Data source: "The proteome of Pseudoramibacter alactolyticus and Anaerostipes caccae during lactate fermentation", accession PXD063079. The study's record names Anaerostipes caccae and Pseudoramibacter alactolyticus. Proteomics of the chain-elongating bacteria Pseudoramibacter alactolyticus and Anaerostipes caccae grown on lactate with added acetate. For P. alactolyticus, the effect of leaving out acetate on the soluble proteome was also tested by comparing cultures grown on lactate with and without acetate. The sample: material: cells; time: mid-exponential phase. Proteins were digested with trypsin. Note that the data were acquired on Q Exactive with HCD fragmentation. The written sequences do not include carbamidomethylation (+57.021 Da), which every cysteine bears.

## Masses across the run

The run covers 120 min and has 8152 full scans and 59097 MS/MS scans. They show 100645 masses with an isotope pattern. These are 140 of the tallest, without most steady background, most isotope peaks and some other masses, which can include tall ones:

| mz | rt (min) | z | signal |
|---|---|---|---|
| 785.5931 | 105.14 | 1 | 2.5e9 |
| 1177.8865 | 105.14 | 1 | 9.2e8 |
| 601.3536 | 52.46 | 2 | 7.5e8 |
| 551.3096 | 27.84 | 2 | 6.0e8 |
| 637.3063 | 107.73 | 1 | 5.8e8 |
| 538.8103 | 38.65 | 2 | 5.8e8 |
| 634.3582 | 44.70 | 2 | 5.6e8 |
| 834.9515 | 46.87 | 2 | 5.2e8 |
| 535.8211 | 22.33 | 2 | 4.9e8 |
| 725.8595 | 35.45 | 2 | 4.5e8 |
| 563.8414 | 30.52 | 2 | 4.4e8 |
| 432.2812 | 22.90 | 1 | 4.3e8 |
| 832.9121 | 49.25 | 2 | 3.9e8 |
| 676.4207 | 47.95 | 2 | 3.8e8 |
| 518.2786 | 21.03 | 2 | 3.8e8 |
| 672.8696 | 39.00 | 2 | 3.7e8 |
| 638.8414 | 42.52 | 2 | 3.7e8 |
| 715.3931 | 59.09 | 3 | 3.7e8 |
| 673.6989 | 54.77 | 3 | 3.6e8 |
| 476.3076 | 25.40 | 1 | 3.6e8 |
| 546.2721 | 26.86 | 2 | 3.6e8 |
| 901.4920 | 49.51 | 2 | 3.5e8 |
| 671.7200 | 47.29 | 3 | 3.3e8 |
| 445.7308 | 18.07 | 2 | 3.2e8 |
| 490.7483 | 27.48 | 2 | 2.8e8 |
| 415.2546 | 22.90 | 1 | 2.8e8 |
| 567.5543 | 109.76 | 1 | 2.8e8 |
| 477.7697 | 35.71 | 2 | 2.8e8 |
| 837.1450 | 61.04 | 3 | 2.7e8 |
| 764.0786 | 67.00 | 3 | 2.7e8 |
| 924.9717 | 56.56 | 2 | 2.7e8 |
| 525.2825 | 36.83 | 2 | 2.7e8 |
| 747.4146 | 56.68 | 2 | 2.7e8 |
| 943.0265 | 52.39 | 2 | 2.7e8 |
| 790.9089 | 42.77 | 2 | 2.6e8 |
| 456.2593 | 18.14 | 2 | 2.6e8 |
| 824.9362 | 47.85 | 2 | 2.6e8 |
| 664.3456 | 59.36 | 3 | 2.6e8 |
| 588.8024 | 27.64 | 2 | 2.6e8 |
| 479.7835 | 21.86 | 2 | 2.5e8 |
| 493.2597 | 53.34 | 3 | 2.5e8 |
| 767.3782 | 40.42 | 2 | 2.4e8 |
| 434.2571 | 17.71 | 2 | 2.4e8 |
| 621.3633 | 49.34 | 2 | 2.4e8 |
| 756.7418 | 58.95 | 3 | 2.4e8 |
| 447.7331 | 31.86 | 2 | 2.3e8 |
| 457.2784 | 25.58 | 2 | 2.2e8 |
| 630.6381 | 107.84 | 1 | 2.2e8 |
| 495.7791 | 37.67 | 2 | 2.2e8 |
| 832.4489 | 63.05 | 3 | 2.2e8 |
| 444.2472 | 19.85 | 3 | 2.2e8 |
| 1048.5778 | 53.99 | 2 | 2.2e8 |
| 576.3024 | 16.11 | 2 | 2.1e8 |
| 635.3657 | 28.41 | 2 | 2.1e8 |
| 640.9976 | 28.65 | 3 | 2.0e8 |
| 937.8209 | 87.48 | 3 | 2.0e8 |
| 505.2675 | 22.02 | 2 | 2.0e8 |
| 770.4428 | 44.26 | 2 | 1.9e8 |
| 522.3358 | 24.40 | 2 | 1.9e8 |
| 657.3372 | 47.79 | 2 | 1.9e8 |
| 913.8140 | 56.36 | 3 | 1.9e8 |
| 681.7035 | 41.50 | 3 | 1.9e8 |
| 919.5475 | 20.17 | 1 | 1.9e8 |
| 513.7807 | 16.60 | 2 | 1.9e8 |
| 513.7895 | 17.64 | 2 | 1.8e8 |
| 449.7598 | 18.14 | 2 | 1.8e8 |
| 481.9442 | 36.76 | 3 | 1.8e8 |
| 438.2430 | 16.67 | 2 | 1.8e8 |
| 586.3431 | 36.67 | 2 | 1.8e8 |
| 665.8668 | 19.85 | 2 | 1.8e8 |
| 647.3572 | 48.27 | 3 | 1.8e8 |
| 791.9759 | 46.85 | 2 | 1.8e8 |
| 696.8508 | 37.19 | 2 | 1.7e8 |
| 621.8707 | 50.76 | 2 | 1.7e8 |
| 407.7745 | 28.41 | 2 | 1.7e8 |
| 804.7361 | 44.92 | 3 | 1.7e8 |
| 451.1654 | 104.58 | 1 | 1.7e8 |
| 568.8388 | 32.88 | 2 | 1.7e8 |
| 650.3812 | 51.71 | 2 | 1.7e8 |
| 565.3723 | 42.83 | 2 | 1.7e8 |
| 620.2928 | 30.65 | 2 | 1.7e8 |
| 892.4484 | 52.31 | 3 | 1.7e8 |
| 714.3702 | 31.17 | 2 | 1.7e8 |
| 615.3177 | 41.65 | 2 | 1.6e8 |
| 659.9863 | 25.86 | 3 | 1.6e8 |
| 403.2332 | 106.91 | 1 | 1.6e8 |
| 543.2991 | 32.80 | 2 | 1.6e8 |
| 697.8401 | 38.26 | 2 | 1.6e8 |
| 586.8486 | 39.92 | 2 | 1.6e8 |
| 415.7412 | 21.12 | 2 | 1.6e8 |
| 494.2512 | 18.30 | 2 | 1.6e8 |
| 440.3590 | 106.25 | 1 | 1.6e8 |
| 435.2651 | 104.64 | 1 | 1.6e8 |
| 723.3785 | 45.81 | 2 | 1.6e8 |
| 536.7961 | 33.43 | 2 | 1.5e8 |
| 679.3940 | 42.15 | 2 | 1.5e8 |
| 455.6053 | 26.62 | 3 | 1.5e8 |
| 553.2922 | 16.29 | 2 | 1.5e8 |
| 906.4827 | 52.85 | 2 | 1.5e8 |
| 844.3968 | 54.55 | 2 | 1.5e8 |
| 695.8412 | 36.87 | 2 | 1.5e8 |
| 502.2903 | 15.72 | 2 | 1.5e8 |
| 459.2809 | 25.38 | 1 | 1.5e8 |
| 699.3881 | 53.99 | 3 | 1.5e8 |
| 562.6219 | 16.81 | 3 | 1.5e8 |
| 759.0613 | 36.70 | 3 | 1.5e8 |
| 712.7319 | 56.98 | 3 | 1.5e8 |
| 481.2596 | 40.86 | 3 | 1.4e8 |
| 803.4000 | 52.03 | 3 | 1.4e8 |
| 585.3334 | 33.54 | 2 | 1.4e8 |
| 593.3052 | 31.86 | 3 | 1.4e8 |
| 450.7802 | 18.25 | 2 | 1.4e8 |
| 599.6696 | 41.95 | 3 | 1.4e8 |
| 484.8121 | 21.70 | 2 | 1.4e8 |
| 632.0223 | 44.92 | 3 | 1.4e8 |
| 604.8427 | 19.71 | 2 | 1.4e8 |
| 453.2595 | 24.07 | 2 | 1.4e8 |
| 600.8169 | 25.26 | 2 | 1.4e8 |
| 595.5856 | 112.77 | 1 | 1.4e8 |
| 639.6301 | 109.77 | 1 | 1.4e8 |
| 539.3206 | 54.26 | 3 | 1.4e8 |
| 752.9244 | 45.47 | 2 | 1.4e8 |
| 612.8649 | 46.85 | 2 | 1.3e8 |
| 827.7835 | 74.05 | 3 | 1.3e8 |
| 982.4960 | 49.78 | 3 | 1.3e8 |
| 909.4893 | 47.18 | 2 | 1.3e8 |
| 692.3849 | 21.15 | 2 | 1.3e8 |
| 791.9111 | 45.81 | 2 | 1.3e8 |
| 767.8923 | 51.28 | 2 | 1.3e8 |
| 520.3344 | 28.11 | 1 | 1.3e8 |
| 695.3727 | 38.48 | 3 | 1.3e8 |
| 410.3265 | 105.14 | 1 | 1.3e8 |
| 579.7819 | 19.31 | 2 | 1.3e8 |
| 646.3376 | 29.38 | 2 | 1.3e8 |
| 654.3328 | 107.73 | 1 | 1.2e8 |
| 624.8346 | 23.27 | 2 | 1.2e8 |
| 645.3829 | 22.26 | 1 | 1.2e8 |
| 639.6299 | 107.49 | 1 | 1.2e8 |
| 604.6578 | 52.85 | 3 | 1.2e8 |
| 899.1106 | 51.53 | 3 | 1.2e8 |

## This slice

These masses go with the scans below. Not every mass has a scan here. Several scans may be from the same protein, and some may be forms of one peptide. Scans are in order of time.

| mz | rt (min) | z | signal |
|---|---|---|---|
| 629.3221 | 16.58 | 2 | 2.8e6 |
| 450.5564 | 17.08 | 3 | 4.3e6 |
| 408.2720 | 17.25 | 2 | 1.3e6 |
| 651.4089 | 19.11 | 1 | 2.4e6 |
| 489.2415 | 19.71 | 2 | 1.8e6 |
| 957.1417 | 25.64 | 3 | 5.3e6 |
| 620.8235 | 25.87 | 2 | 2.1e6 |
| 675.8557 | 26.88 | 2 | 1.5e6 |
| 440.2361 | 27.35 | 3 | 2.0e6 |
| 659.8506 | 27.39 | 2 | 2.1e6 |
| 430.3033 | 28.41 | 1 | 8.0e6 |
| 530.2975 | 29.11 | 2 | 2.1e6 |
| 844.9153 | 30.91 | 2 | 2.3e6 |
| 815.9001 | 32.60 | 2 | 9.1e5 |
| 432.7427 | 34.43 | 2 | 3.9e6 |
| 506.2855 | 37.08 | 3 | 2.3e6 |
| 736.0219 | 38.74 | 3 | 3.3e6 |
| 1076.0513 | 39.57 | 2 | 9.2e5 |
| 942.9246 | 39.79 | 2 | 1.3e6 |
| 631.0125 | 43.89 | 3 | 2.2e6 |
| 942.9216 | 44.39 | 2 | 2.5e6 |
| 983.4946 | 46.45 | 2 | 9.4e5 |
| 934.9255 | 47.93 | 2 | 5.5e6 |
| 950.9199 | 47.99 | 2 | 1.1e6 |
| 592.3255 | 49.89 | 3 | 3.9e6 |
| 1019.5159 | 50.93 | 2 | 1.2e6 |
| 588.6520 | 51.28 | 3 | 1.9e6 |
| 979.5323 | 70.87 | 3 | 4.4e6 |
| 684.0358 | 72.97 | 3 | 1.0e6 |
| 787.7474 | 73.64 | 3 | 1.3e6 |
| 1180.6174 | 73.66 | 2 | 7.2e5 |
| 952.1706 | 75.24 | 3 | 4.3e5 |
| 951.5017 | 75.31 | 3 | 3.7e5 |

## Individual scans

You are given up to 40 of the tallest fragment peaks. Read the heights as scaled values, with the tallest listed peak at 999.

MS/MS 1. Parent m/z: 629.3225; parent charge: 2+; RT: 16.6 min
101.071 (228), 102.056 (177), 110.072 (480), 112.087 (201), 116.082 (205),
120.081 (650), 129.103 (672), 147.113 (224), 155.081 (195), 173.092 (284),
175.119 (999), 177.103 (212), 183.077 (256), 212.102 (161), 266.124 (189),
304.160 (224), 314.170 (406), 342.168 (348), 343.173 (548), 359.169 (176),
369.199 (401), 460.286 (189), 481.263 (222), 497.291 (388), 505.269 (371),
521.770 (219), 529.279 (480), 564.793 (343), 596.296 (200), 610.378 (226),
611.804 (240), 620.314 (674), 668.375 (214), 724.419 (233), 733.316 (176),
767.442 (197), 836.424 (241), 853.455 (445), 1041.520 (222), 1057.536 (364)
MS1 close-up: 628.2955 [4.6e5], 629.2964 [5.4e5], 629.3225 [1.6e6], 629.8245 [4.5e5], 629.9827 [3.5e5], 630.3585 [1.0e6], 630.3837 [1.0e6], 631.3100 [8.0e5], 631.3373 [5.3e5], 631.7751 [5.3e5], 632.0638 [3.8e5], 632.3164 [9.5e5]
Fragment matches:
y1: 175.119
y3: 369.199
y4: 497.291
y5: 610.378
y6: 724.419
y7: 853.455
y9: 1057.536
y9++: 529.279
y10++: 564.793
y7-NH3: 836.424
b2-H2O: 183.077
a1: 102.056
a2: 173.092
parent-H2O++: 620.314
imm(H): 110.072
imm(R-NH3): 112.087
imm(F): 120.081
Interpretation: EAGFENLKGHR
How sure: almost certain, 99%
Competing matches: none
Source protein: Phosphoserine aminotransferase (serC, B0MCE5, Anaerostipes caccae)

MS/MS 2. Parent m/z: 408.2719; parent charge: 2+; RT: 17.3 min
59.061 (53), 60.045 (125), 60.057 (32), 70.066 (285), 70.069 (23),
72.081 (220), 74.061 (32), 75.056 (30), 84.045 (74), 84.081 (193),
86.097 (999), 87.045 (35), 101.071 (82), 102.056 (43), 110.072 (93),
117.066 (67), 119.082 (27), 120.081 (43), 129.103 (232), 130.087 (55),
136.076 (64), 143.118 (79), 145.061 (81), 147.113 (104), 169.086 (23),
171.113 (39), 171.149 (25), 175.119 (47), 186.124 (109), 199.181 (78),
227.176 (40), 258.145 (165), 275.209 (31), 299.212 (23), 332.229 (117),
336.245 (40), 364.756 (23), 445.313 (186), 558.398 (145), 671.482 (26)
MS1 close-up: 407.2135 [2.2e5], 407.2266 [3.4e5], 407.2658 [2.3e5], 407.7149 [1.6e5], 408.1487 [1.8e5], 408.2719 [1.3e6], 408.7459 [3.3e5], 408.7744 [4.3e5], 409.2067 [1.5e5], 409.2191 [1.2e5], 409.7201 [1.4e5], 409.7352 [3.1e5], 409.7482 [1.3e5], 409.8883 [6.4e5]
Fragment matches:
y1: 147.113
y2: 275.209
y3: 332.229
y4: 445.313
y5: 558.398
y6: 671.482
y6++: 336.245
y7++: 364.756
b2: 145.061
b3: 258.145
y1-H2O: 129.103
y1-NH3: 130.087
a1: 60.045
a2: 117.066
int(GL-CO): 143.118
int(GL): 171.113
int(GK): 186.124
int(LL-CO): 199.181
int(LL): 227.176
imm(K-NH3): 84.081
imm(L/I): 86.097
Interpretation: SGLLIGKK
How sure: almost certain, 99%
Competing matches: none
Source protein: Gamma-glutamyl phosphate reductase (proA, B0MDN2, Anaerostipes caccae)

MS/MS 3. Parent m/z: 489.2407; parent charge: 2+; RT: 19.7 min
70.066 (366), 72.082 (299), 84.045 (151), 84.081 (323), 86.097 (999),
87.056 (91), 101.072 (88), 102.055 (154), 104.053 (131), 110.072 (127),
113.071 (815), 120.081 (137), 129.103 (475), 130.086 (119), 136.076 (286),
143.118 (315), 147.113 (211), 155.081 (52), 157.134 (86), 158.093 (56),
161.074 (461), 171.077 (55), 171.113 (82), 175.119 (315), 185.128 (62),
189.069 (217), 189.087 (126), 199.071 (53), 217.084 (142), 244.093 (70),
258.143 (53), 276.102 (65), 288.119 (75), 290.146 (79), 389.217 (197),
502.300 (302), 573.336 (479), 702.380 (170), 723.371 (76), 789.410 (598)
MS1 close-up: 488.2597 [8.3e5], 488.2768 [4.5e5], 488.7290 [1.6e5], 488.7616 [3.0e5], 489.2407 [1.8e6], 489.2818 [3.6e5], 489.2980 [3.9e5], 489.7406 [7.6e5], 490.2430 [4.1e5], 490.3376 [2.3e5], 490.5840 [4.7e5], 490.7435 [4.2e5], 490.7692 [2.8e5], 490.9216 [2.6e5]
Fragment matches:
y1: 175.119
y2: 290.146
y3: 389.217
y4: 502.300
y5: 573.336
y6: 702.380
y7: 789.410
b2: 189.069
b3: 276.102
y1-NH3: 158.093
a2: 161.074
int(AL-CO): 157.134
int(AL): 185.128
int(SE-CO): 189.087
int(SE-H2O): 199.071
int(SE): 217.084
int(SEA): 288.119
imm(V): 72.082
imm(E-H2O): 84.045
imm(L/I): 86.097
imm(E): 102.055
imm(M): 104.053
Interpretation: GMSEALVDR
How sure: almost certain, 99%
Competing matches: none
Source protein: Gamma-glutamyl phosphate reductase (proA, B0MDN2, Anaerostipes caccae)

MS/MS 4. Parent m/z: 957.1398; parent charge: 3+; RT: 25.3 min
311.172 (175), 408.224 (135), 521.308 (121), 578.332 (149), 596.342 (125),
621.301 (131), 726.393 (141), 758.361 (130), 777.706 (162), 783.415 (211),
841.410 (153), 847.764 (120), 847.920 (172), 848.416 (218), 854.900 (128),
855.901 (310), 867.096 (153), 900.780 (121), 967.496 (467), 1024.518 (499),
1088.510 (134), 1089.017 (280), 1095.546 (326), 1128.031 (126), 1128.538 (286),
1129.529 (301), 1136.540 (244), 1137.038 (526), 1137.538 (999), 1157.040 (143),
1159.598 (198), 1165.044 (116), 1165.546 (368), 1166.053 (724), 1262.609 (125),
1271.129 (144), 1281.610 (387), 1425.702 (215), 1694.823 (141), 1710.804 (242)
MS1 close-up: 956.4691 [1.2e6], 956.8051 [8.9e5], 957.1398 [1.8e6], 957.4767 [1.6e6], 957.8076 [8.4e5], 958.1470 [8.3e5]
Fragment matches: no ion series assigned
Interpretation: unknown

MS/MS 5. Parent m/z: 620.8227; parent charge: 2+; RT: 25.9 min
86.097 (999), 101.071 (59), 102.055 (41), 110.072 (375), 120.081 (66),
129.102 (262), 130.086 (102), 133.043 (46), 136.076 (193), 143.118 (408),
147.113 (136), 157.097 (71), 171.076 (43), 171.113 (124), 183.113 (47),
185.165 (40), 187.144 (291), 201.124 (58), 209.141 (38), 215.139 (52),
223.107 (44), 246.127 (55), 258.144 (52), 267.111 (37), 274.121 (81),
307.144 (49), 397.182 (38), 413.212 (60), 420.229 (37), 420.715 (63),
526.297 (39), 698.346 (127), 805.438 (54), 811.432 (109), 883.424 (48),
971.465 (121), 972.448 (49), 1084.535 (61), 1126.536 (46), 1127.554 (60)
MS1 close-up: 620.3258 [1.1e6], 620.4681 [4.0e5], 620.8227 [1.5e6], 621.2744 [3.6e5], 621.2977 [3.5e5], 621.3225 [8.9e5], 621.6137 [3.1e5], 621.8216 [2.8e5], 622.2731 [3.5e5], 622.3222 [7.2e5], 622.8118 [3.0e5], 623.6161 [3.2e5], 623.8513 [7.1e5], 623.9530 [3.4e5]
Fragment matches:
y1: 147.113
y3: 413.212
y4: 526.297
y6: 698.346
y7: 811.432
y8: 971.465
y9: 1084.535
b2: 157.097
y1-NH3: 130.086
y2-H2O: 258.144
a2: 129.102
int(LG-CO): 143.118
int(LG): 171.113
int(IC-CO): 246.127
int(HE): 267.111
int(IC): 274.121
imm(L/I): 86.097
imm(E): 102.055
imm(H): 110.072
imm(C(cam)): 133.043
Interpretation: GVICLGDIHEK
How sure: almost certain, 99%
Competing matches: none
Source protein: Oxidoreductase, NAD-binding domain protein (ANACAC_00517, B0MAE2, Anaerostipes caccae)

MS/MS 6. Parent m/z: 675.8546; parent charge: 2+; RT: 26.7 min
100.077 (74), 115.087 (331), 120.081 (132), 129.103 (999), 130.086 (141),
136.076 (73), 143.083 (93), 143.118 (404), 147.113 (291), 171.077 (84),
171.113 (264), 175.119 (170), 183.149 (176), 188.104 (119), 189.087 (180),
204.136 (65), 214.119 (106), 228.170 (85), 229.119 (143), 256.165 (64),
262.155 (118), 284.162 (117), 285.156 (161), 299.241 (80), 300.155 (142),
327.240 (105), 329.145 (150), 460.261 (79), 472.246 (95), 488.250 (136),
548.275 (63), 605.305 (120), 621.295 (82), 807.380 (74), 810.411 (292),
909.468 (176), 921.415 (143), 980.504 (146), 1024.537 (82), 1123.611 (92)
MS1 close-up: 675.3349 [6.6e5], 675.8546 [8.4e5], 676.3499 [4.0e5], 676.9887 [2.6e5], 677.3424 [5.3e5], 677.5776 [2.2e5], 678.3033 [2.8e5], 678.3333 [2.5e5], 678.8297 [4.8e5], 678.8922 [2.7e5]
Fragment matches:
y1: 175.119
y5: 548.275
y7: 810.411
y8: 909.468
y9: 980.504
b2: 229.119
b3: 300.155
imm(Y): 136.076
Interpretation: IDAAAVYVNASTR
How sure: almost certain, 99%
Competing matches: none
Source protein: Gamma-glutamyl phosphate reductase (proA, B0MDN2, Anaerostipes caccae)

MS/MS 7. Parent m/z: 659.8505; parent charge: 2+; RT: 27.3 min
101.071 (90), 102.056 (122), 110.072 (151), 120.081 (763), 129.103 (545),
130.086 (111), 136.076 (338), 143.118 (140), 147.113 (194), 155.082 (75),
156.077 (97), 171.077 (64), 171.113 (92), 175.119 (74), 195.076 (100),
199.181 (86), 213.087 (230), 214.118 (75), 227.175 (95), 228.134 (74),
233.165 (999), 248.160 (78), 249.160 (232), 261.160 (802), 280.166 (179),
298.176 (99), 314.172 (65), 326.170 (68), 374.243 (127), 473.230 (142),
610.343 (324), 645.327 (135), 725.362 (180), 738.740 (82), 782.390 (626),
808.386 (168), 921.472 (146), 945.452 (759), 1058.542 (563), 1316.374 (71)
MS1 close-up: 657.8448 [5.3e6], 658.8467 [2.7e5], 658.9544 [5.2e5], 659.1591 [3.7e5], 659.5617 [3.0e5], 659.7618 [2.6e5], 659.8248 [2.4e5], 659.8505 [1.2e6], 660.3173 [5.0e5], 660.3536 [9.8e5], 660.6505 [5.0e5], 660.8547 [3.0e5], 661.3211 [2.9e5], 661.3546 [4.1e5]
Fragment matches:
y1: 156.077
y5: 610.343
y6: 725.362
y7: 782.390
y8: 945.452
y8++: 473.230
y9: 1058.542
b2: 261.160
b3: 374.243
a2: 233.165
int(II-CO): 199.181
int(II): 227.175
imm(Q): 101.071
imm(H): 110.072
imm(F): 120.081
imm(Y): 136.076
Interpretation: FIIYGN(+0.98)GQIRH
How sure: almost certain, 98%
Competing matches: none
Source protein: Gamma-glutamyl phosphate reductase (proA, B0MDN2, Anaerostipes caccae)

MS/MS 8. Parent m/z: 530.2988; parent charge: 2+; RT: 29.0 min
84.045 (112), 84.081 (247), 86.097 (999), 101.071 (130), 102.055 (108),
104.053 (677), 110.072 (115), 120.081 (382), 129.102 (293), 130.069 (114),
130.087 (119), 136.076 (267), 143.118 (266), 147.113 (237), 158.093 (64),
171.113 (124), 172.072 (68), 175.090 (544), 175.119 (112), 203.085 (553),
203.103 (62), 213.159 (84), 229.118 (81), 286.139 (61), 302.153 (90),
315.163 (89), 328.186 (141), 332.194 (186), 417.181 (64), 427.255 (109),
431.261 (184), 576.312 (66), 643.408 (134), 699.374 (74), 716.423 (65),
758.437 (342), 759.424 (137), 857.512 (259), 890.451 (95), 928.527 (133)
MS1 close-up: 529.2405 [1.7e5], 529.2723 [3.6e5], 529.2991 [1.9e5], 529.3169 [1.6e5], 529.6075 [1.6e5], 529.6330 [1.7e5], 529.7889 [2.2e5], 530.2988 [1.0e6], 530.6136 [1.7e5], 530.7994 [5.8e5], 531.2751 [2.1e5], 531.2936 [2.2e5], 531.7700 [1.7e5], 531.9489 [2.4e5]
Fragment matches:
y1: 147.113
y3: 332.194
y4: 431.261
y6: 643.408
y7: 758.437
y8: 857.512
b2: 203.085
b3: 302.153
b4: 417.181
y1-H2O: 129.102
y1-NH3: 130.087
y3-NH3: 315.163
a2: 175.090
int(AV-CO): 143.118
int(AV): 171.113
int(IV): 213.159
int(DI): 229.118
int(AVD): 286.139
int(VDI): 328.186
int(VDIV): 427.255
imm(K-NH3): 84.081
imm(L/I): 86.097
imm(M): 104.053
Interpretation: MAVDIVVNAK
How sure: almost certain, 99%
Competing matches: none
Source protein: Gamma-glutamyl phosphate reductase (proA, B0MDN2, Anaerostipes caccae)

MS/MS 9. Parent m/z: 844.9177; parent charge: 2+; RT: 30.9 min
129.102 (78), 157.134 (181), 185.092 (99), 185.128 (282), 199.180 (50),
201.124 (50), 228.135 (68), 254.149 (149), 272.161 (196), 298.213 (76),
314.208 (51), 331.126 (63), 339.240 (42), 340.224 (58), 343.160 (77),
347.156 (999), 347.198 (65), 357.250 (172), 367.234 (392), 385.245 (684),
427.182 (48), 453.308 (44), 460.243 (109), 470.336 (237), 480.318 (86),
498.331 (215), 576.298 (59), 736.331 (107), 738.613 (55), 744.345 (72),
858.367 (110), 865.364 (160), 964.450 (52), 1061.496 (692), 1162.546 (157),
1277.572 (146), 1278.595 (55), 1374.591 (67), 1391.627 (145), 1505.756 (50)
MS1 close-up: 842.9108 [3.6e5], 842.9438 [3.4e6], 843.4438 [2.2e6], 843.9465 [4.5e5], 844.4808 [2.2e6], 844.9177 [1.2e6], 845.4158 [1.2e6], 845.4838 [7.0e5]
Fragment matches:
y6: 576.298
y7: 736.331
y8: 865.364
y9: 964.450
y10: 1061.496
y11: 1162.546
y12: 1277.572
y13: 1391.627
b2: 185.128
b3: 298.213
y1-H2O: 129.102
y13-NH3: 1374.591
y14-NH3++: 744.345
a2: 157.134
int(NDT): 331.126
int(LND): 343.160
Interpretation: AILNDTPVECSGLDGK
How sure: almost certain, 99%
Competing matches: none
Source protein: Oxidoreductase, NAD-binding domain protein (ANACAC_00517, B0MAE2, Anaerostipes caccae)

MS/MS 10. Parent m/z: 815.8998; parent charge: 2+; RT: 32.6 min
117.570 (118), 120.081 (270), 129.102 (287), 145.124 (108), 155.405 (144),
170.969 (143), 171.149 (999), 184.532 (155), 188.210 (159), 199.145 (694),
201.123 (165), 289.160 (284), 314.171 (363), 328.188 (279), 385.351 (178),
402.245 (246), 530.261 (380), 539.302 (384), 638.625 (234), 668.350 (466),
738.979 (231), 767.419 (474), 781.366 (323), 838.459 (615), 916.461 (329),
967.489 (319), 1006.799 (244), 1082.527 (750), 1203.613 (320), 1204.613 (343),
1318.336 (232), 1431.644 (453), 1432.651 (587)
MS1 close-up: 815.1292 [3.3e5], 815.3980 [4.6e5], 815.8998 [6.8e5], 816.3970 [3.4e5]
Fragment matches:
y2: 289.160
y3: 402.245
y4: 539.302
y5: 668.350
y6: 767.419
y7: 838.459
y8: 967.489
y9: 1082.527
y12: 1431.644
b2: 199.145
b3: 314.171
b5-H2O: 530.261
a2: 171.149
imm(F): 120.081
y12 isotope: 1432.651
Interpretation: VVDSFDEAVEHINR via the M+1 peak
How sure: almost certain, 99%
Competing matches: none
Source protein: Gamma-glutamyl phosphate reductase (proA, B0MDN2, Anaerostipes caccae)

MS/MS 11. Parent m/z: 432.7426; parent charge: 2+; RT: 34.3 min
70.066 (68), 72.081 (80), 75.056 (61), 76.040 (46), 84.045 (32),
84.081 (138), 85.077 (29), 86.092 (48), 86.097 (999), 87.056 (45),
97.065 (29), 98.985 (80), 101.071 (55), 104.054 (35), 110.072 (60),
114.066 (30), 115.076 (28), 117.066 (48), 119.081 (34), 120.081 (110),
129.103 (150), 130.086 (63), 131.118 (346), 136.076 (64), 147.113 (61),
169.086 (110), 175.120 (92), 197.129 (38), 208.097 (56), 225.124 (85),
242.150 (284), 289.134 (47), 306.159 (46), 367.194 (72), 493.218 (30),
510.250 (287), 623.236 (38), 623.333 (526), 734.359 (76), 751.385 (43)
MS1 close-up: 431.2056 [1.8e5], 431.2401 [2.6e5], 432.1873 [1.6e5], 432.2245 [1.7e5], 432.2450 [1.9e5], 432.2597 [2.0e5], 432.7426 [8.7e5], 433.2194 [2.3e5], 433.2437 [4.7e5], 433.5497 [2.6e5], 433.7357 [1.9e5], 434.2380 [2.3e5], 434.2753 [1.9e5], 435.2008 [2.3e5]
Fragment matches:
y1: 175.120
y2: 306.159
y4: 510.250
y5: 623.333
y6: 751.385
b2: 242.150
y2-NH3: 289.134
y4-NH3: 493.218
y6-NH3: 734.359
b2-NH3: 225.124
imm(Q-NH3): 84.045
imm(L/I): 86.097
imm(Q): 101.071
imm(M): 104.054
imm(F): 120.081
Interpretation: LQIGFMR
How sure: highly likely, 95%
Competing matches: none
Source protein: Oxidoreductase, NAD-binding domain protein (ANACAC_00517, B0MAE2, Anaerostipes caccae)

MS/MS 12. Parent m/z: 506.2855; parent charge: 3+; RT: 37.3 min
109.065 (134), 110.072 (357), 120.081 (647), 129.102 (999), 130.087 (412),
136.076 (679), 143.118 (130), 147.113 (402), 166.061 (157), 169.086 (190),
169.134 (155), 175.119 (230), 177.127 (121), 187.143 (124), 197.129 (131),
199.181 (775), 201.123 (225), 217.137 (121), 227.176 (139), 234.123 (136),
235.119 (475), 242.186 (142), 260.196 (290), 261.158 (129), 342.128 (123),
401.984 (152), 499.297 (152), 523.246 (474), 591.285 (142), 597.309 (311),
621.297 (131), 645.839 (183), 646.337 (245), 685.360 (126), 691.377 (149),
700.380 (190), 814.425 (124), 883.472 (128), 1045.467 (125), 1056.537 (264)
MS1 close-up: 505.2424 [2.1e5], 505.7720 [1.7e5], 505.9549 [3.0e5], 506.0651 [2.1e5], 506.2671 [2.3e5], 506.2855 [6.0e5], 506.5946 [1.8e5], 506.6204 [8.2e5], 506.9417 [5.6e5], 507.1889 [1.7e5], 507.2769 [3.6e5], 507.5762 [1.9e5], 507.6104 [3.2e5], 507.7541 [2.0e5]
Fragment matches:
y1: 147.113
y2: 260.196
y6: 700.380
y7: 814.425
y9: 1056.537
y10++: 597.309
y11++: 645.839
b2: 227.176
y1-H2O: 129.102
y1-NH3: 130.087
y2-H2O: 242.186
a2: 199.181
int(PDE): 342.128
int(PHLEN): 591.285
imm(H): 110.072
y11++ isotope: 646.337
Interpretation: LLPHLENPDEVLK
How sure: almost certain, 99%
Competing matches: none
Source protein: AB hydrolase-1 domain-containing protein (ANACAC_02810, B0MH48, Anaerostipes caccae)

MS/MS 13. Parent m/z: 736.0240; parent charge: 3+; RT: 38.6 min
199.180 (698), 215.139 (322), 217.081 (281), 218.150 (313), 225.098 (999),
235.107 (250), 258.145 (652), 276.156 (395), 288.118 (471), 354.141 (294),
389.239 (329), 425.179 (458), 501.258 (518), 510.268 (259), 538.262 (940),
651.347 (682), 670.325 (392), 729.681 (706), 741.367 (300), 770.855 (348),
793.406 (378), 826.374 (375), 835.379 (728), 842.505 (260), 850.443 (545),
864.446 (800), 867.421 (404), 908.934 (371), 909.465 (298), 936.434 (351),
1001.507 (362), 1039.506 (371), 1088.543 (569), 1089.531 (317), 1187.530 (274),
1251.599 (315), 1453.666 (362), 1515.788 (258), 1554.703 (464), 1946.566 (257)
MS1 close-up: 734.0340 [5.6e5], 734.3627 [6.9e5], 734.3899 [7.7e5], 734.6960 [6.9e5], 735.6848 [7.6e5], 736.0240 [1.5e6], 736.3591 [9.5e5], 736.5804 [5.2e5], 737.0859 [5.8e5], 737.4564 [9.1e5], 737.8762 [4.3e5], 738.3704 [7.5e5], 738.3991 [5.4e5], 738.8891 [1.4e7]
Fragment matches:
y2: 276.156
y3: 389.239
y6: 793.406
y7: 864.446
y8: 1001.507
y8++: 501.258
y9: 1088.543
y10: 1251.599
y12: 1453.666
y13: 1554.703
b2: 225.098
b3: 354.141
b4: 425.179
b5: 538.262
b6: 651.347
b8: 867.421
b14++: 770.855
b15++: 835.379
y2-H2O: 258.145
b9-H2O: 936.434
b15-H2O++: 826.374
a5: 510.268
parent-H2O+++: 729.681
int(IT): 215.139
int(SE): 217.081
int(SEA): 288.118
Interpretation: HSEAIITDSYSHAQEFLEK via the M+1 peak
How sure: almost certain, 99%
Competing matches: none
Source protein: Gamma-glutamyl phosphate reductase (proA, B0MDN2, Anaerostipes caccae)

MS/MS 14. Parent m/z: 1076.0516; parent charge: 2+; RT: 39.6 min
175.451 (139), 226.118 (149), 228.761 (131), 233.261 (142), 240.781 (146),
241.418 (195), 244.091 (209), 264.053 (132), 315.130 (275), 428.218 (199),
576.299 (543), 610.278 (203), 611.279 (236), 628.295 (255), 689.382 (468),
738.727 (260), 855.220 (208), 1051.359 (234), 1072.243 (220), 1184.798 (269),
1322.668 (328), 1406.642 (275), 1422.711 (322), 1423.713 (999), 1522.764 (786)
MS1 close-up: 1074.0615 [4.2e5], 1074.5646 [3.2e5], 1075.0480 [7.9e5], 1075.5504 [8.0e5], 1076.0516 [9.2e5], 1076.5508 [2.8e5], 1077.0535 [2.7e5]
Fragment matches:
y5: 576.299
y6: 689.382
y11: 1322.668
y12: 1423.713
y13: 1522.764
b6: 628.295
b6-H2O: 610.278
int(DQ): 244.091
int(ADQ): 315.130
int(ADQL): 428.218
b6-H2O isotope: 611.279
Interpretation: EAADQLVTNQN(+0.98)YILSENVK via the M+1 peak
How sure: about even, 40%
Competing matches: EAADQLVTN(+0.98)QNYILSENVK via the M+1 peak (about even, 40%); EAADQLVTNQ(+0.98)NYILSENVK via the M+1 peak (less likely, 10%)
Source protein: Gamma-glutamyl phosphate reductase (proA, B0MDN2, Anaerostipes caccae)

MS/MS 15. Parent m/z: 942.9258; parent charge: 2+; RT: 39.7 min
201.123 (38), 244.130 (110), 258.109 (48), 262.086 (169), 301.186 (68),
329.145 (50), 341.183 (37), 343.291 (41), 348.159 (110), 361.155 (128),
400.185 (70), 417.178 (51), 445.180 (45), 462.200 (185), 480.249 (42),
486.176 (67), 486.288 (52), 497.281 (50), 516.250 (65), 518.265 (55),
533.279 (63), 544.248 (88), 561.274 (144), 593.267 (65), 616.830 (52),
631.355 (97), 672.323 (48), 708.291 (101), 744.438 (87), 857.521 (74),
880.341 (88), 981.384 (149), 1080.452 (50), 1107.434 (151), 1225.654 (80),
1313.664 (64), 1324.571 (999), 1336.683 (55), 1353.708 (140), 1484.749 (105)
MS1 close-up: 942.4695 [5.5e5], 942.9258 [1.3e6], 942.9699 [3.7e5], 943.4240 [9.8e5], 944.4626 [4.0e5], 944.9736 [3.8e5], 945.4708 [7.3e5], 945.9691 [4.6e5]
Fragment matches:
y5: 593.267
y6: 708.291
y8: 880.341
y9: 981.384
y10: 1080.452
y12: 1324.571
b2: 201.123
b3: 348.159
b4: 462.200
b5: 561.274
b4-NH3: 445.180
b5-NH3: 544.248
a5: 533.279
int(M(+15.99)N): 262.086
int(M(+15.99)NV): 361.155
Interpretation: SLM(+15.99)NVPFVTGDDEMDAK
How sure: almost certain, 99%
Competing matches: none
Source protein: Phosphoserine aminotransferase (serC, B0MCE5, Anaerostipes caccae)

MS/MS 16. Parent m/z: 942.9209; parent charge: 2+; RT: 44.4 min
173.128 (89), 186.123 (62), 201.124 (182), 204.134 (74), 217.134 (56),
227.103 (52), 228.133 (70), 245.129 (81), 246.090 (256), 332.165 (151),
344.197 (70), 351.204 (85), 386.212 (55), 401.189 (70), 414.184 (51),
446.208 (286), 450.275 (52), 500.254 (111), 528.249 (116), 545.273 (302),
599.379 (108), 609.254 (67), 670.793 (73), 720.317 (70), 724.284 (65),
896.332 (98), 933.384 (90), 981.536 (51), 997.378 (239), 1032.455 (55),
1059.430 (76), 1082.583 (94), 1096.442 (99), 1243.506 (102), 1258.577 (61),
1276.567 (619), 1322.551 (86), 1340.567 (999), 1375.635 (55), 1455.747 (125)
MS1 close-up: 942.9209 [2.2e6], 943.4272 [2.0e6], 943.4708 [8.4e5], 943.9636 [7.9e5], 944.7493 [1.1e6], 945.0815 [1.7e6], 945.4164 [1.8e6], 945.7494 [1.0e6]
Fragment matches:
y5: 609.254
y6: 724.284
y8: 896.332
y9: 997.378
y10: 1096.442
y11: 1243.506
y12: 1340.567
y12++: 670.793
y13++: 720.317
b2: 201.124
b3: 332.165
b4: 446.208
b5: 545.273
b12: 1276.567
y9-CH4SO: 933.384
y12-H2O: 1322.551
y13-CH4SO: 1375.635
b5-NH3: 528.249
b12-H2O: 1258.577
a2: 173.128
int(PF-CO): 217.134
int(PF): 245.129
int(MN): 246.090
int(VPF): 344.197
Interpretation: SLMNVPFVTGDDEM(+15.99)DAK
How sure: almost certain, 99%
Competing matches: none
Source protein: Phosphoserine aminotransferase (serC, B0MCE5, Anaerostipes caccae)

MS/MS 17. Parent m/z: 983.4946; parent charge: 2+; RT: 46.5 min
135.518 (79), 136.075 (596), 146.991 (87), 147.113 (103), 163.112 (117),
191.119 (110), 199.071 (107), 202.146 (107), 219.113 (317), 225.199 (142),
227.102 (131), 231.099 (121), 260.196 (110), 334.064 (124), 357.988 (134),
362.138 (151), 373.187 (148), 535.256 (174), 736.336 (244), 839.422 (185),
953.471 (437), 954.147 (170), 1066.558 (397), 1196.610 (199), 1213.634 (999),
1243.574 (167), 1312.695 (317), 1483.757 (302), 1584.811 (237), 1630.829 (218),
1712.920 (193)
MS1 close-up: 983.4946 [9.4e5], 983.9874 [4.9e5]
Fragment matches:
y1: 147.113
y2: 260.196
y7: 839.422
y8: 953.471
y9: 1066.558
y10: 1213.634
y11: 1312.695
y13: 1483.757
y14: 1584.811
b2: 219.113
y10-NH3: 1196.610
b7-NH3: 736.336
a2: 191.119
imm(Y): 136.075
Interpretation: FAYTGNVFLNNSSYQLK
How sure: almost certain, 99%
Competing matches: none
Source protein: ATP phosphoribosyltransferase regulatory subunit (hisZ, B0MDQ7, Anaerostipes caccae)

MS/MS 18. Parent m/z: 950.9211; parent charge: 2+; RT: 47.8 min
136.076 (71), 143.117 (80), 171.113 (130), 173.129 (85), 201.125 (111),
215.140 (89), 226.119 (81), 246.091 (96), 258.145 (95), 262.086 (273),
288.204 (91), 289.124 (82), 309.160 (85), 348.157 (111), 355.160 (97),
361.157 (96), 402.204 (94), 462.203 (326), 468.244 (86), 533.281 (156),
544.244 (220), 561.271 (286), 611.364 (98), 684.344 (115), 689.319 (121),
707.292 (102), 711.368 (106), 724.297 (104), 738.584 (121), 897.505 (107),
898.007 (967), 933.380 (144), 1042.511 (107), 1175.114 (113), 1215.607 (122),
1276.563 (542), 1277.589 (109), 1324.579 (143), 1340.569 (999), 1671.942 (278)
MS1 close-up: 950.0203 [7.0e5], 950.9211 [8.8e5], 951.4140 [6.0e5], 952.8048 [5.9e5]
Relative to scan 15, the neutral mass is about 15.99 Da heavier. Recurring here: scan 15's b2, b3, b4 and b5. Moved by the same mass: scan 15's y12 to 1340.569.
Fragment matches:
y12: 1340.569
b2: 201.125
b3: 348.157
b4: 462.203
b5: 561.271
y9-CH4SO: 933.380
y12-CH4SO: 1276.563
b5-NH3: 544.244
a2: 173.129
int(VTG): 258.145
int(M(+15.99)NV): 361.157
Interpretation: SLM(+15.99)NVPFVTGDDEM(+15.99)DAK
How sure: highly likely, 90%
Competing matches: none
Source protein: Phosphoserine aminotransferase (serC, B0MCE5, Anaerostipes caccae)

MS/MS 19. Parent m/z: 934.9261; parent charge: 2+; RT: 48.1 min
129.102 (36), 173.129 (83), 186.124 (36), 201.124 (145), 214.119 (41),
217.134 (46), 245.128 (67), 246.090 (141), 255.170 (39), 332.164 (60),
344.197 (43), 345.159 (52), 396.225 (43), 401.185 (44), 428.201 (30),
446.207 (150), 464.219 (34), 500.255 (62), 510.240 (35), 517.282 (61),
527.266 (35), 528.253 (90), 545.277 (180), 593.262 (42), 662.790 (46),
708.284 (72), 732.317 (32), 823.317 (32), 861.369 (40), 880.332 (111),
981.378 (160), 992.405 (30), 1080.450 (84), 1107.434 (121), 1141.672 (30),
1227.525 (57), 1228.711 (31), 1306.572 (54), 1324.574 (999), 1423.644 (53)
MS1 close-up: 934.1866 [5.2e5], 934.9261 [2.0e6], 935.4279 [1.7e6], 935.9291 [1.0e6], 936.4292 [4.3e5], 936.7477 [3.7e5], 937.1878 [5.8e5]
Relative to scan 16, the neutral mass is about 15.99 Da lighter. Recurring here: that scan's b2, b3, b4 and b5. Moved by the same mass: scan 16's y5 to 593.262, y6 to 708.284, y8 to 880.332, y9 to 981.378, y10 to 1080.450.
Fragment matches:
y4: 464.219
y5: 593.262
y6: 708.284
y7: 823.317
y8: 880.332
y9: 981.378
y10: 1080.450
y11: 1227.525
y12: 1324.574
y12++: 662.790
y13: 1423.644
b2: 201.124
b3: 332.164
b4: 446.207
b5: 545.277
y1-H2O: 129.102
y12-H2O: 1306.572
b4-H2O: 428.201
b5-H2O: 527.266
b5-NH3: 528.253
a2: 173.129
a5: 517.282
int(NV-CO): 186.124
int(NV): 214.119
int(PF-CO): 217.134
int(PF): 245.128
int(MN): 246.090
int(VPF): 344.197
int(MNV): 345.159
Interpretation: SLMNVPFVTGDDEMDAK
How sure: almost certain, 99%
Competing matches: none
Source protein: Phosphoserine aminotransferase (serC, B0MCE5, Anaerostipes caccae)

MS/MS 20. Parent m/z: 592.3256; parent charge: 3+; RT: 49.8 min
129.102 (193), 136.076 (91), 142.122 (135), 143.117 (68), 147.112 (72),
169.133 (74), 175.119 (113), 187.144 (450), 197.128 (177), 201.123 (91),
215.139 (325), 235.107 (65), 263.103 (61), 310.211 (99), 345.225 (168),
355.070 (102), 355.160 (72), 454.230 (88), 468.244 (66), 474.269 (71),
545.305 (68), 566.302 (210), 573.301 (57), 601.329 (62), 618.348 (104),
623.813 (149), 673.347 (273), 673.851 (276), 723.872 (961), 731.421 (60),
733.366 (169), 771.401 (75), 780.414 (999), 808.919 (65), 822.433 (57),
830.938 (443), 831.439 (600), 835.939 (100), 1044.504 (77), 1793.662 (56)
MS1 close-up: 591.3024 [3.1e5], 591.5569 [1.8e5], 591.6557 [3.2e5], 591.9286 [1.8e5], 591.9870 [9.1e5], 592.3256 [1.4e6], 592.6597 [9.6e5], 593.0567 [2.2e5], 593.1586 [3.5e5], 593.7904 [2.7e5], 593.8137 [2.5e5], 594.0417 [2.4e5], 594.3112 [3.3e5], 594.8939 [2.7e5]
Fragment matches:
y1: 175.119
y3: 345.225
y4: 474.269
y5: 545.305
y7: 733.366
y10++: 566.302
y11++: 623.813
y12++: 673.347
y13++: 723.872
y14++: 780.414
y15++: 830.938
b2: 215.139
y14-H2O++: 771.401
b2-H2O: 197.128
b3-H2O: 310.211
a2: 187.144
int(TV): 201.123
y12++ isotope: 673.851
y15++ isotope: 831.439
Interpretation: LTLTVDRIEGMAEGLR via the M+1 peak
How sure: almost certain, 99%
Competing matches: none
Source protein: Gamma-glutamyl phosphate reductase (proA, B0MDN2, Anaerostipes caccae)

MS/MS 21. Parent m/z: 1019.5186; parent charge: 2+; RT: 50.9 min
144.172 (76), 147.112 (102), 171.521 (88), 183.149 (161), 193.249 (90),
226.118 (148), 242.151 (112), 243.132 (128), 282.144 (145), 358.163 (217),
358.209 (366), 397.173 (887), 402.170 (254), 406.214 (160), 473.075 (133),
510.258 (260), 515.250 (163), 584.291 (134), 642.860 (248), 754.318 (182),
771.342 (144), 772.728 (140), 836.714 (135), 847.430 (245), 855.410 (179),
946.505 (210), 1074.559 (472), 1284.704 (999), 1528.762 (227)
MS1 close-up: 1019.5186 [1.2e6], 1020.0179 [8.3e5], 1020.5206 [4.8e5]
Fragment matches:
y1: 147.112
y3: 358.209
y7: 847.430
y8: 946.505
y10: 1074.559
y12: 1284.704
y12++: 642.860
y14: 1528.762
b3: 282.144
b4: 397.173
b5: 510.258
b7: 754.318
int(IGA): 242.151
int(LE): 243.132
int(DLE): 358.163
Interpretation: (-17.03)-QVADLEDPIGAVTEMKPNK
How sure: almost certain, 99%
Competing matches: none
Source protein: Gamma-glutamyl phosphate reductase (proA, B0MDN2, Anaerostipes caccae)

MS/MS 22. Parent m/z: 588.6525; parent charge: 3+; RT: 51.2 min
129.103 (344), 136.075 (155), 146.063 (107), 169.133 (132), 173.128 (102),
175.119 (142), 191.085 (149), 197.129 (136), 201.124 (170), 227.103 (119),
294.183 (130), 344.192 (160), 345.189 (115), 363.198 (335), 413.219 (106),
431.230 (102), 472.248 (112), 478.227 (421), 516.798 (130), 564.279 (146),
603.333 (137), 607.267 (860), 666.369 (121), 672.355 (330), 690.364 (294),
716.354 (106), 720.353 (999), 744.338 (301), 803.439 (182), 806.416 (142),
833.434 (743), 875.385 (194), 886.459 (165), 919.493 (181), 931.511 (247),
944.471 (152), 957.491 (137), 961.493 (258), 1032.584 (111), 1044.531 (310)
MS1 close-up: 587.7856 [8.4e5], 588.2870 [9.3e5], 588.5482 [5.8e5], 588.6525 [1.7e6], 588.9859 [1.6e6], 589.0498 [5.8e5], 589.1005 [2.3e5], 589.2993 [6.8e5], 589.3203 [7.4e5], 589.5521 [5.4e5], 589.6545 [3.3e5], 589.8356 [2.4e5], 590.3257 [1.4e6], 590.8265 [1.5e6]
Fragment matches:
y1: 175.119
y3: 363.198
y4: 478.227
y5: 607.267
y6: 720.353
y7: 833.434
y8: 961.493
b5: 603.333
b6: 690.364
b7: 803.439
b8: 931.511
y3-H2O: 345.189
y8-NH3: 944.471
y8-H2O++: 472.248
b6-H2O: 672.355
int(PV-CO): 169.133
int(SI-CO): 173.128
int(PV): 197.129
int(SI): 201.124
int(PVFS): 431.230
Interpretation: KMPVFSIQLLEDTSR
How sure: almost certain, 99%
Competing matches: none
Source protein: Gamma-glutamyl phosphate reductase (proA, B0MDN2, Anaerostipes caccae)

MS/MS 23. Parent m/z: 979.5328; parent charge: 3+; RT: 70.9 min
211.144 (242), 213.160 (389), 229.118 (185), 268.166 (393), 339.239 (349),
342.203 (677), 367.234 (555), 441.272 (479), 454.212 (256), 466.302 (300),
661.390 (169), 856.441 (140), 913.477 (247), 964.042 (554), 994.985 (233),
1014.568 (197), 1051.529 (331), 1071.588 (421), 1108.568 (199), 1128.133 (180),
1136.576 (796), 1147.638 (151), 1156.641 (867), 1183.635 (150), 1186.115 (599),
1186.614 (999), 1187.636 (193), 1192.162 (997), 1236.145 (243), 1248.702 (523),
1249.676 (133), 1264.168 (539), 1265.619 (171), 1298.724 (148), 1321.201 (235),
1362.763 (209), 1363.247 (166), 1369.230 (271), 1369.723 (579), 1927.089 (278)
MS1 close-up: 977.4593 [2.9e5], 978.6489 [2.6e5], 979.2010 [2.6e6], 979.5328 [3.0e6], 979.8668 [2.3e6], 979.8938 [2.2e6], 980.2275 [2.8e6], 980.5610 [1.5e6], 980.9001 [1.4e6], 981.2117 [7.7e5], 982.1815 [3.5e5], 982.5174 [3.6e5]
Fragment matches:
y3: 454.212
y7: 856.441
y17++: 994.985
y18++: 1051.529
y20++: 1136.576
y21++: 1186.115
y23++: 1264.168
y25++: 1369.230
b5: 466.302
int(PLG): 268.166
int(VPLG): 367.234
y21++ isotope: 1186.614
y25++ isotope: 1369.723
Interpretation: VVPLGVVGIIYESRPNVTADAFALCFK via the M+1 peak
How sure: highly likely, 90%
Competing matches: none
Source protein: Gamma-glutamyl phosphate reductase (proA, B0MDN2, Anaerostipes caccae)

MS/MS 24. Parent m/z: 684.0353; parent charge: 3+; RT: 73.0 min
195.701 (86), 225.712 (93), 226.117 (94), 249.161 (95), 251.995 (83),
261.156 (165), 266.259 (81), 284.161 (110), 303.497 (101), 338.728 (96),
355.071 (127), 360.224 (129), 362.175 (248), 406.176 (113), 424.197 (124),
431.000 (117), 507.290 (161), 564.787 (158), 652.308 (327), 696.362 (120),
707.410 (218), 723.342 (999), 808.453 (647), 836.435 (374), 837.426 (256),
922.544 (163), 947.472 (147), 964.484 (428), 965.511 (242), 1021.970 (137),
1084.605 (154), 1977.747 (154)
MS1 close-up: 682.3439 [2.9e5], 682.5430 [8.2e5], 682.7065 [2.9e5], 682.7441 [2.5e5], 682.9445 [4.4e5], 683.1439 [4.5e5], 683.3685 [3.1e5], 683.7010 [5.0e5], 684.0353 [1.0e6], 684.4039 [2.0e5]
Fragment matches:
y2: 261.156
y3: 360.224
y4: 507.290
y6: 707.410
y7: 808.453
y9: 1084.605
b4: 424.197
b6: 652.308
b7: 723.342
b7++: 362.175
b8: 836.435
b9: 964.484
Interpretation: HGQTLDALQYLTSLFVNK via the M+2 peak
How sure: almost certain, 99%
Competing matches: none
Source protein: RNA-binding protein KhpB (khpB, B0MH44, Anaerostipes caccae)

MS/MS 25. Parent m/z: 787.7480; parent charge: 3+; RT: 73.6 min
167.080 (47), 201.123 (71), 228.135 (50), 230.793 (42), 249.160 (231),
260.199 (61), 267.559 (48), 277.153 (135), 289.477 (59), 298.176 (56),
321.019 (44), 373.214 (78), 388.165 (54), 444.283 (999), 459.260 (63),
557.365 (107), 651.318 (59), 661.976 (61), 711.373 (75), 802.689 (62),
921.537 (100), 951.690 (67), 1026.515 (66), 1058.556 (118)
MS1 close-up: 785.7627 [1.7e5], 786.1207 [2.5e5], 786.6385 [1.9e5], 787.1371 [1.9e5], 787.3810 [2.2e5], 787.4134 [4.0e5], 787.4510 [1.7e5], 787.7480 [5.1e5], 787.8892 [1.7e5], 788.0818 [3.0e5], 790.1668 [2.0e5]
Fragment matches:
y2: 260.199
y4: 444.283
y5: 557.365
y9: 1058.556
b2: 277.153
b6: 711.373
b9: 1026.515
a2: 249.160
int(SL): 201.123
int(LN): 228.135
int(IPS): 298.176
int(LNC): 388.165
Interpretation: YLYASLISDYLNCNLIPSIK via the M+1 peak
How sure: highly likely, 90%
Competing matches: none
Source protein: AB hydrolase-1 domain-containing protein (ANACAC_02810, B0MH48, Anaerostipes caccae)

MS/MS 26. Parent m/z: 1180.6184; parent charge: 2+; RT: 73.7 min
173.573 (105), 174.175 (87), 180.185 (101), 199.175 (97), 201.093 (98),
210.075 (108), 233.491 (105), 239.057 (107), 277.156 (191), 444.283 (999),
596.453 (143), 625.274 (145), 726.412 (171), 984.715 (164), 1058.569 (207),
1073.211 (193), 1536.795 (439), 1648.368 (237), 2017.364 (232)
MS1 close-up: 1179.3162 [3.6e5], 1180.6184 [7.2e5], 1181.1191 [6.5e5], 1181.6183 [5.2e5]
Fragment matches:
y4: 444.283
y9: 1058.569
y13: 1536.795
b2: 277.156
Interpretation: YLYASLISDYLNCNLIPSIK
How sure: about even, 60%
Competing matches: none
Source protein: AB hydrolase-1 domain-containing protein (ANACAC_02810, B0MH48, Anaerostipes caccae), if the peptide is right

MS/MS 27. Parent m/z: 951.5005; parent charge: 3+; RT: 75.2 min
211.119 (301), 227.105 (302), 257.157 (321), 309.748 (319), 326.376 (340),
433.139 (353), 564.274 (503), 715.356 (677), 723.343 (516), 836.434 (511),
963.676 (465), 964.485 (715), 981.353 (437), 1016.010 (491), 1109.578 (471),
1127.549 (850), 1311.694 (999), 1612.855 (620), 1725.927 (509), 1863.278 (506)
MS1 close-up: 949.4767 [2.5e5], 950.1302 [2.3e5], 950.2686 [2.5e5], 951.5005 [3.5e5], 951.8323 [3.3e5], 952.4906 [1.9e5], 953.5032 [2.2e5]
Fragment matches:
y11: 1311.694
y14: 1612.855
y15: 1725.927
b7: 723.343
b8: 836.434
b9: 964.485
b10: 1127.549
b10++: 564.274
Interpretation: HGQTLDALQYLTSLFVNKESEAFIK
How sure: highly likely, 90%
Competing matches: none
Source protein: RNA-binding protein KhpB (khpB, B0MH44, Anaerostipes caccae)

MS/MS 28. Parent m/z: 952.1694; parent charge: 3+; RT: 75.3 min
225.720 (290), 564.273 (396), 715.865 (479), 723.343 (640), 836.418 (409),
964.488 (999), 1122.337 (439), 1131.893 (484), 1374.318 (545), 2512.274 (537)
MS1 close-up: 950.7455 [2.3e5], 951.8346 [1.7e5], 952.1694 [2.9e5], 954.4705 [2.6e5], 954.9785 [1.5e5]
Fragment matches:
b7: 723.343
b8: 836.418
b9: 964.488
b10++: 564.273
Interpretation: HGQTLDALQYLTSLFVNKESEAFIK via the M+2 peak
How sure: about even, 55%
Competing matches: none
Source protein: RNA-binding protein KhpB (khpB, B0MH44, Anaerostipes caccae), if the peptide is right

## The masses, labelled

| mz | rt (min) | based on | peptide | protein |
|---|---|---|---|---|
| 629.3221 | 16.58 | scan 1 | EAGFENLKGHR | serC |
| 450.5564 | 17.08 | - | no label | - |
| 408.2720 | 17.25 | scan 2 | SGLLIGKK | proA |
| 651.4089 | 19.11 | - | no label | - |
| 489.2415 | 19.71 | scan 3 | GMSEALVDR | proA |
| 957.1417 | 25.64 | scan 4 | no label | - |
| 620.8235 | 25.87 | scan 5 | GVICLGDIHEK | Oxidoreductase, NAD-binding domain protein (B0MAE2) |
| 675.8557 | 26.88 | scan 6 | IDAAAVYVNASTR | proA |
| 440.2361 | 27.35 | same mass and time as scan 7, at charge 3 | FIIYGN(+0.98)GQIRH | proA |
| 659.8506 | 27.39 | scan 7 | FIIYGN(+0.98)GQIRH | proA |
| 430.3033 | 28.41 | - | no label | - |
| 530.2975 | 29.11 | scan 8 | MAVDIVVNAK | proA |
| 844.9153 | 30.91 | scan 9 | AILNDTPVECSGLDGK | Oxidoreductase, NAD-binding domain protein (B0MAE2) |
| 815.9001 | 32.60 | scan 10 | VVDSFDEAVEHINR via the M+1 peak | proA |
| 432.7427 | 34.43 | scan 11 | LQIGFMR | Oxidoreductase, NAD-binding domain protein (B0MAE2) |
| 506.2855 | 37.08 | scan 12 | LLPHLENPDEVLK | AB hydrolase-1 domain-containing protein (B0MH48) |
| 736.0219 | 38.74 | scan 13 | HSEAIITDSYSHAQEFLEK via the M+1 peak | proA |
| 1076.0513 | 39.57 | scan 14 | EAADQLVTNQN(+0.98)YILSENVK via the M+1 peak (uncertain) | proA |
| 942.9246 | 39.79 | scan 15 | SLM(+15.99)NVPFVTGDDEMDAK | serC |
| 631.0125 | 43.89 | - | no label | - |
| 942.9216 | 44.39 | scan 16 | SLMNVPFVTGDDEM(+15.99)DAK | serC |
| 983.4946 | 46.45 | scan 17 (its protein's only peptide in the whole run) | FAYTGNVFLNNSSYQLK | hisZ (rests on one peptide) |
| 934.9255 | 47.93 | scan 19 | SLMNVPFVTGDDEMDAK | serC |
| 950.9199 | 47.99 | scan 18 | SLM(+15.99)NVPFVTGDDEM(+15.99)DAK | serC |
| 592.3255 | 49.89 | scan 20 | LTLTVDRIEGMAEGLR via the M+1 peak | proA |
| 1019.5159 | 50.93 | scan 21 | (-17.03)-QVADLEDPIGAVTEMKPNK | proA |
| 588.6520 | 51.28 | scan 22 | KMPVFSIQLLEDTSR | proA |
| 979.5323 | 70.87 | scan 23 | VVPLGVVGIIYESRPNVTADAFALCFK via the M+1 peak | proA |
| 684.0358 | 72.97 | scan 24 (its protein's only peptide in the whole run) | HGQTLDALQYLTSLFVNK via the M+2 peak | khpB (rests on one peptide) |
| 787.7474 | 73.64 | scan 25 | YLYASLISDYLNCNLIPSIK via the M+1 peak | AB hydrolase-1 domain-containing protein (B0MH48) |
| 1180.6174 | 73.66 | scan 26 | YLYASLISDYLNCNLIPSIK (uncertain) | AB hydrolase-1 domain-containing protein (B0MH48), if the peptide is right |
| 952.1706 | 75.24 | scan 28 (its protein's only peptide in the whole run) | HGQTLDALQYLTSLFVNKESEAFIK via the M+2 peak (uncertain) | khpB, if the peptide is right (rests on one peptide) |
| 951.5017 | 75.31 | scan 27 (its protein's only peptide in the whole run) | HGQTLDALQYLTSLFVNKESEAFIK | khpB (rests on one peptide) |

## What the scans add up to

- Scans 1, 15, 16, 18 and 19: 2 peptides of Phosphoserine aminotransferase (serC, B0MCE5, Anaerostipes caccae). These scans cover residues 296-312 and 319-329 of its 362 residues.
- Scans 2, 3, 6, 7, 8, 10, 13, 14, 20, 21, 22 and 23: 12 peptides of Gamma-glutamyl phosphate reductase (proA, B0MDN2, Anaerostipes caccae). These scans cover residues 30-48, 57-135, 167-181, 237-246, 318-331, 336-367 and 403-413 of its 413 residues.
- Scans 5, 9 and 11: 3 peptides of Oxidoreductase, NAD-binding domain protein (ANACAC_00517, B0MAE2, Anaerostipes caccae). These scans cover residues 120-126, 254-264 and 301-316 of its 337 residues.
- Scans 12 and 25: 2 peptides of AB hydrolase-1 domain-containing protein (ANACAC_02810, B0MH48, Anaerostipes caccae). These scans cover residues 205-224 and 265-277 of its 283 residues. Scan 26 may belong here too.
- Scans 24 and 27: 2 peptides of RNA-binding protein KhpB (khpB, B0MH44, Anaerostipes caccae). These scans cover residues 158-182 of its 258 residues. Scan 28 may belong here too.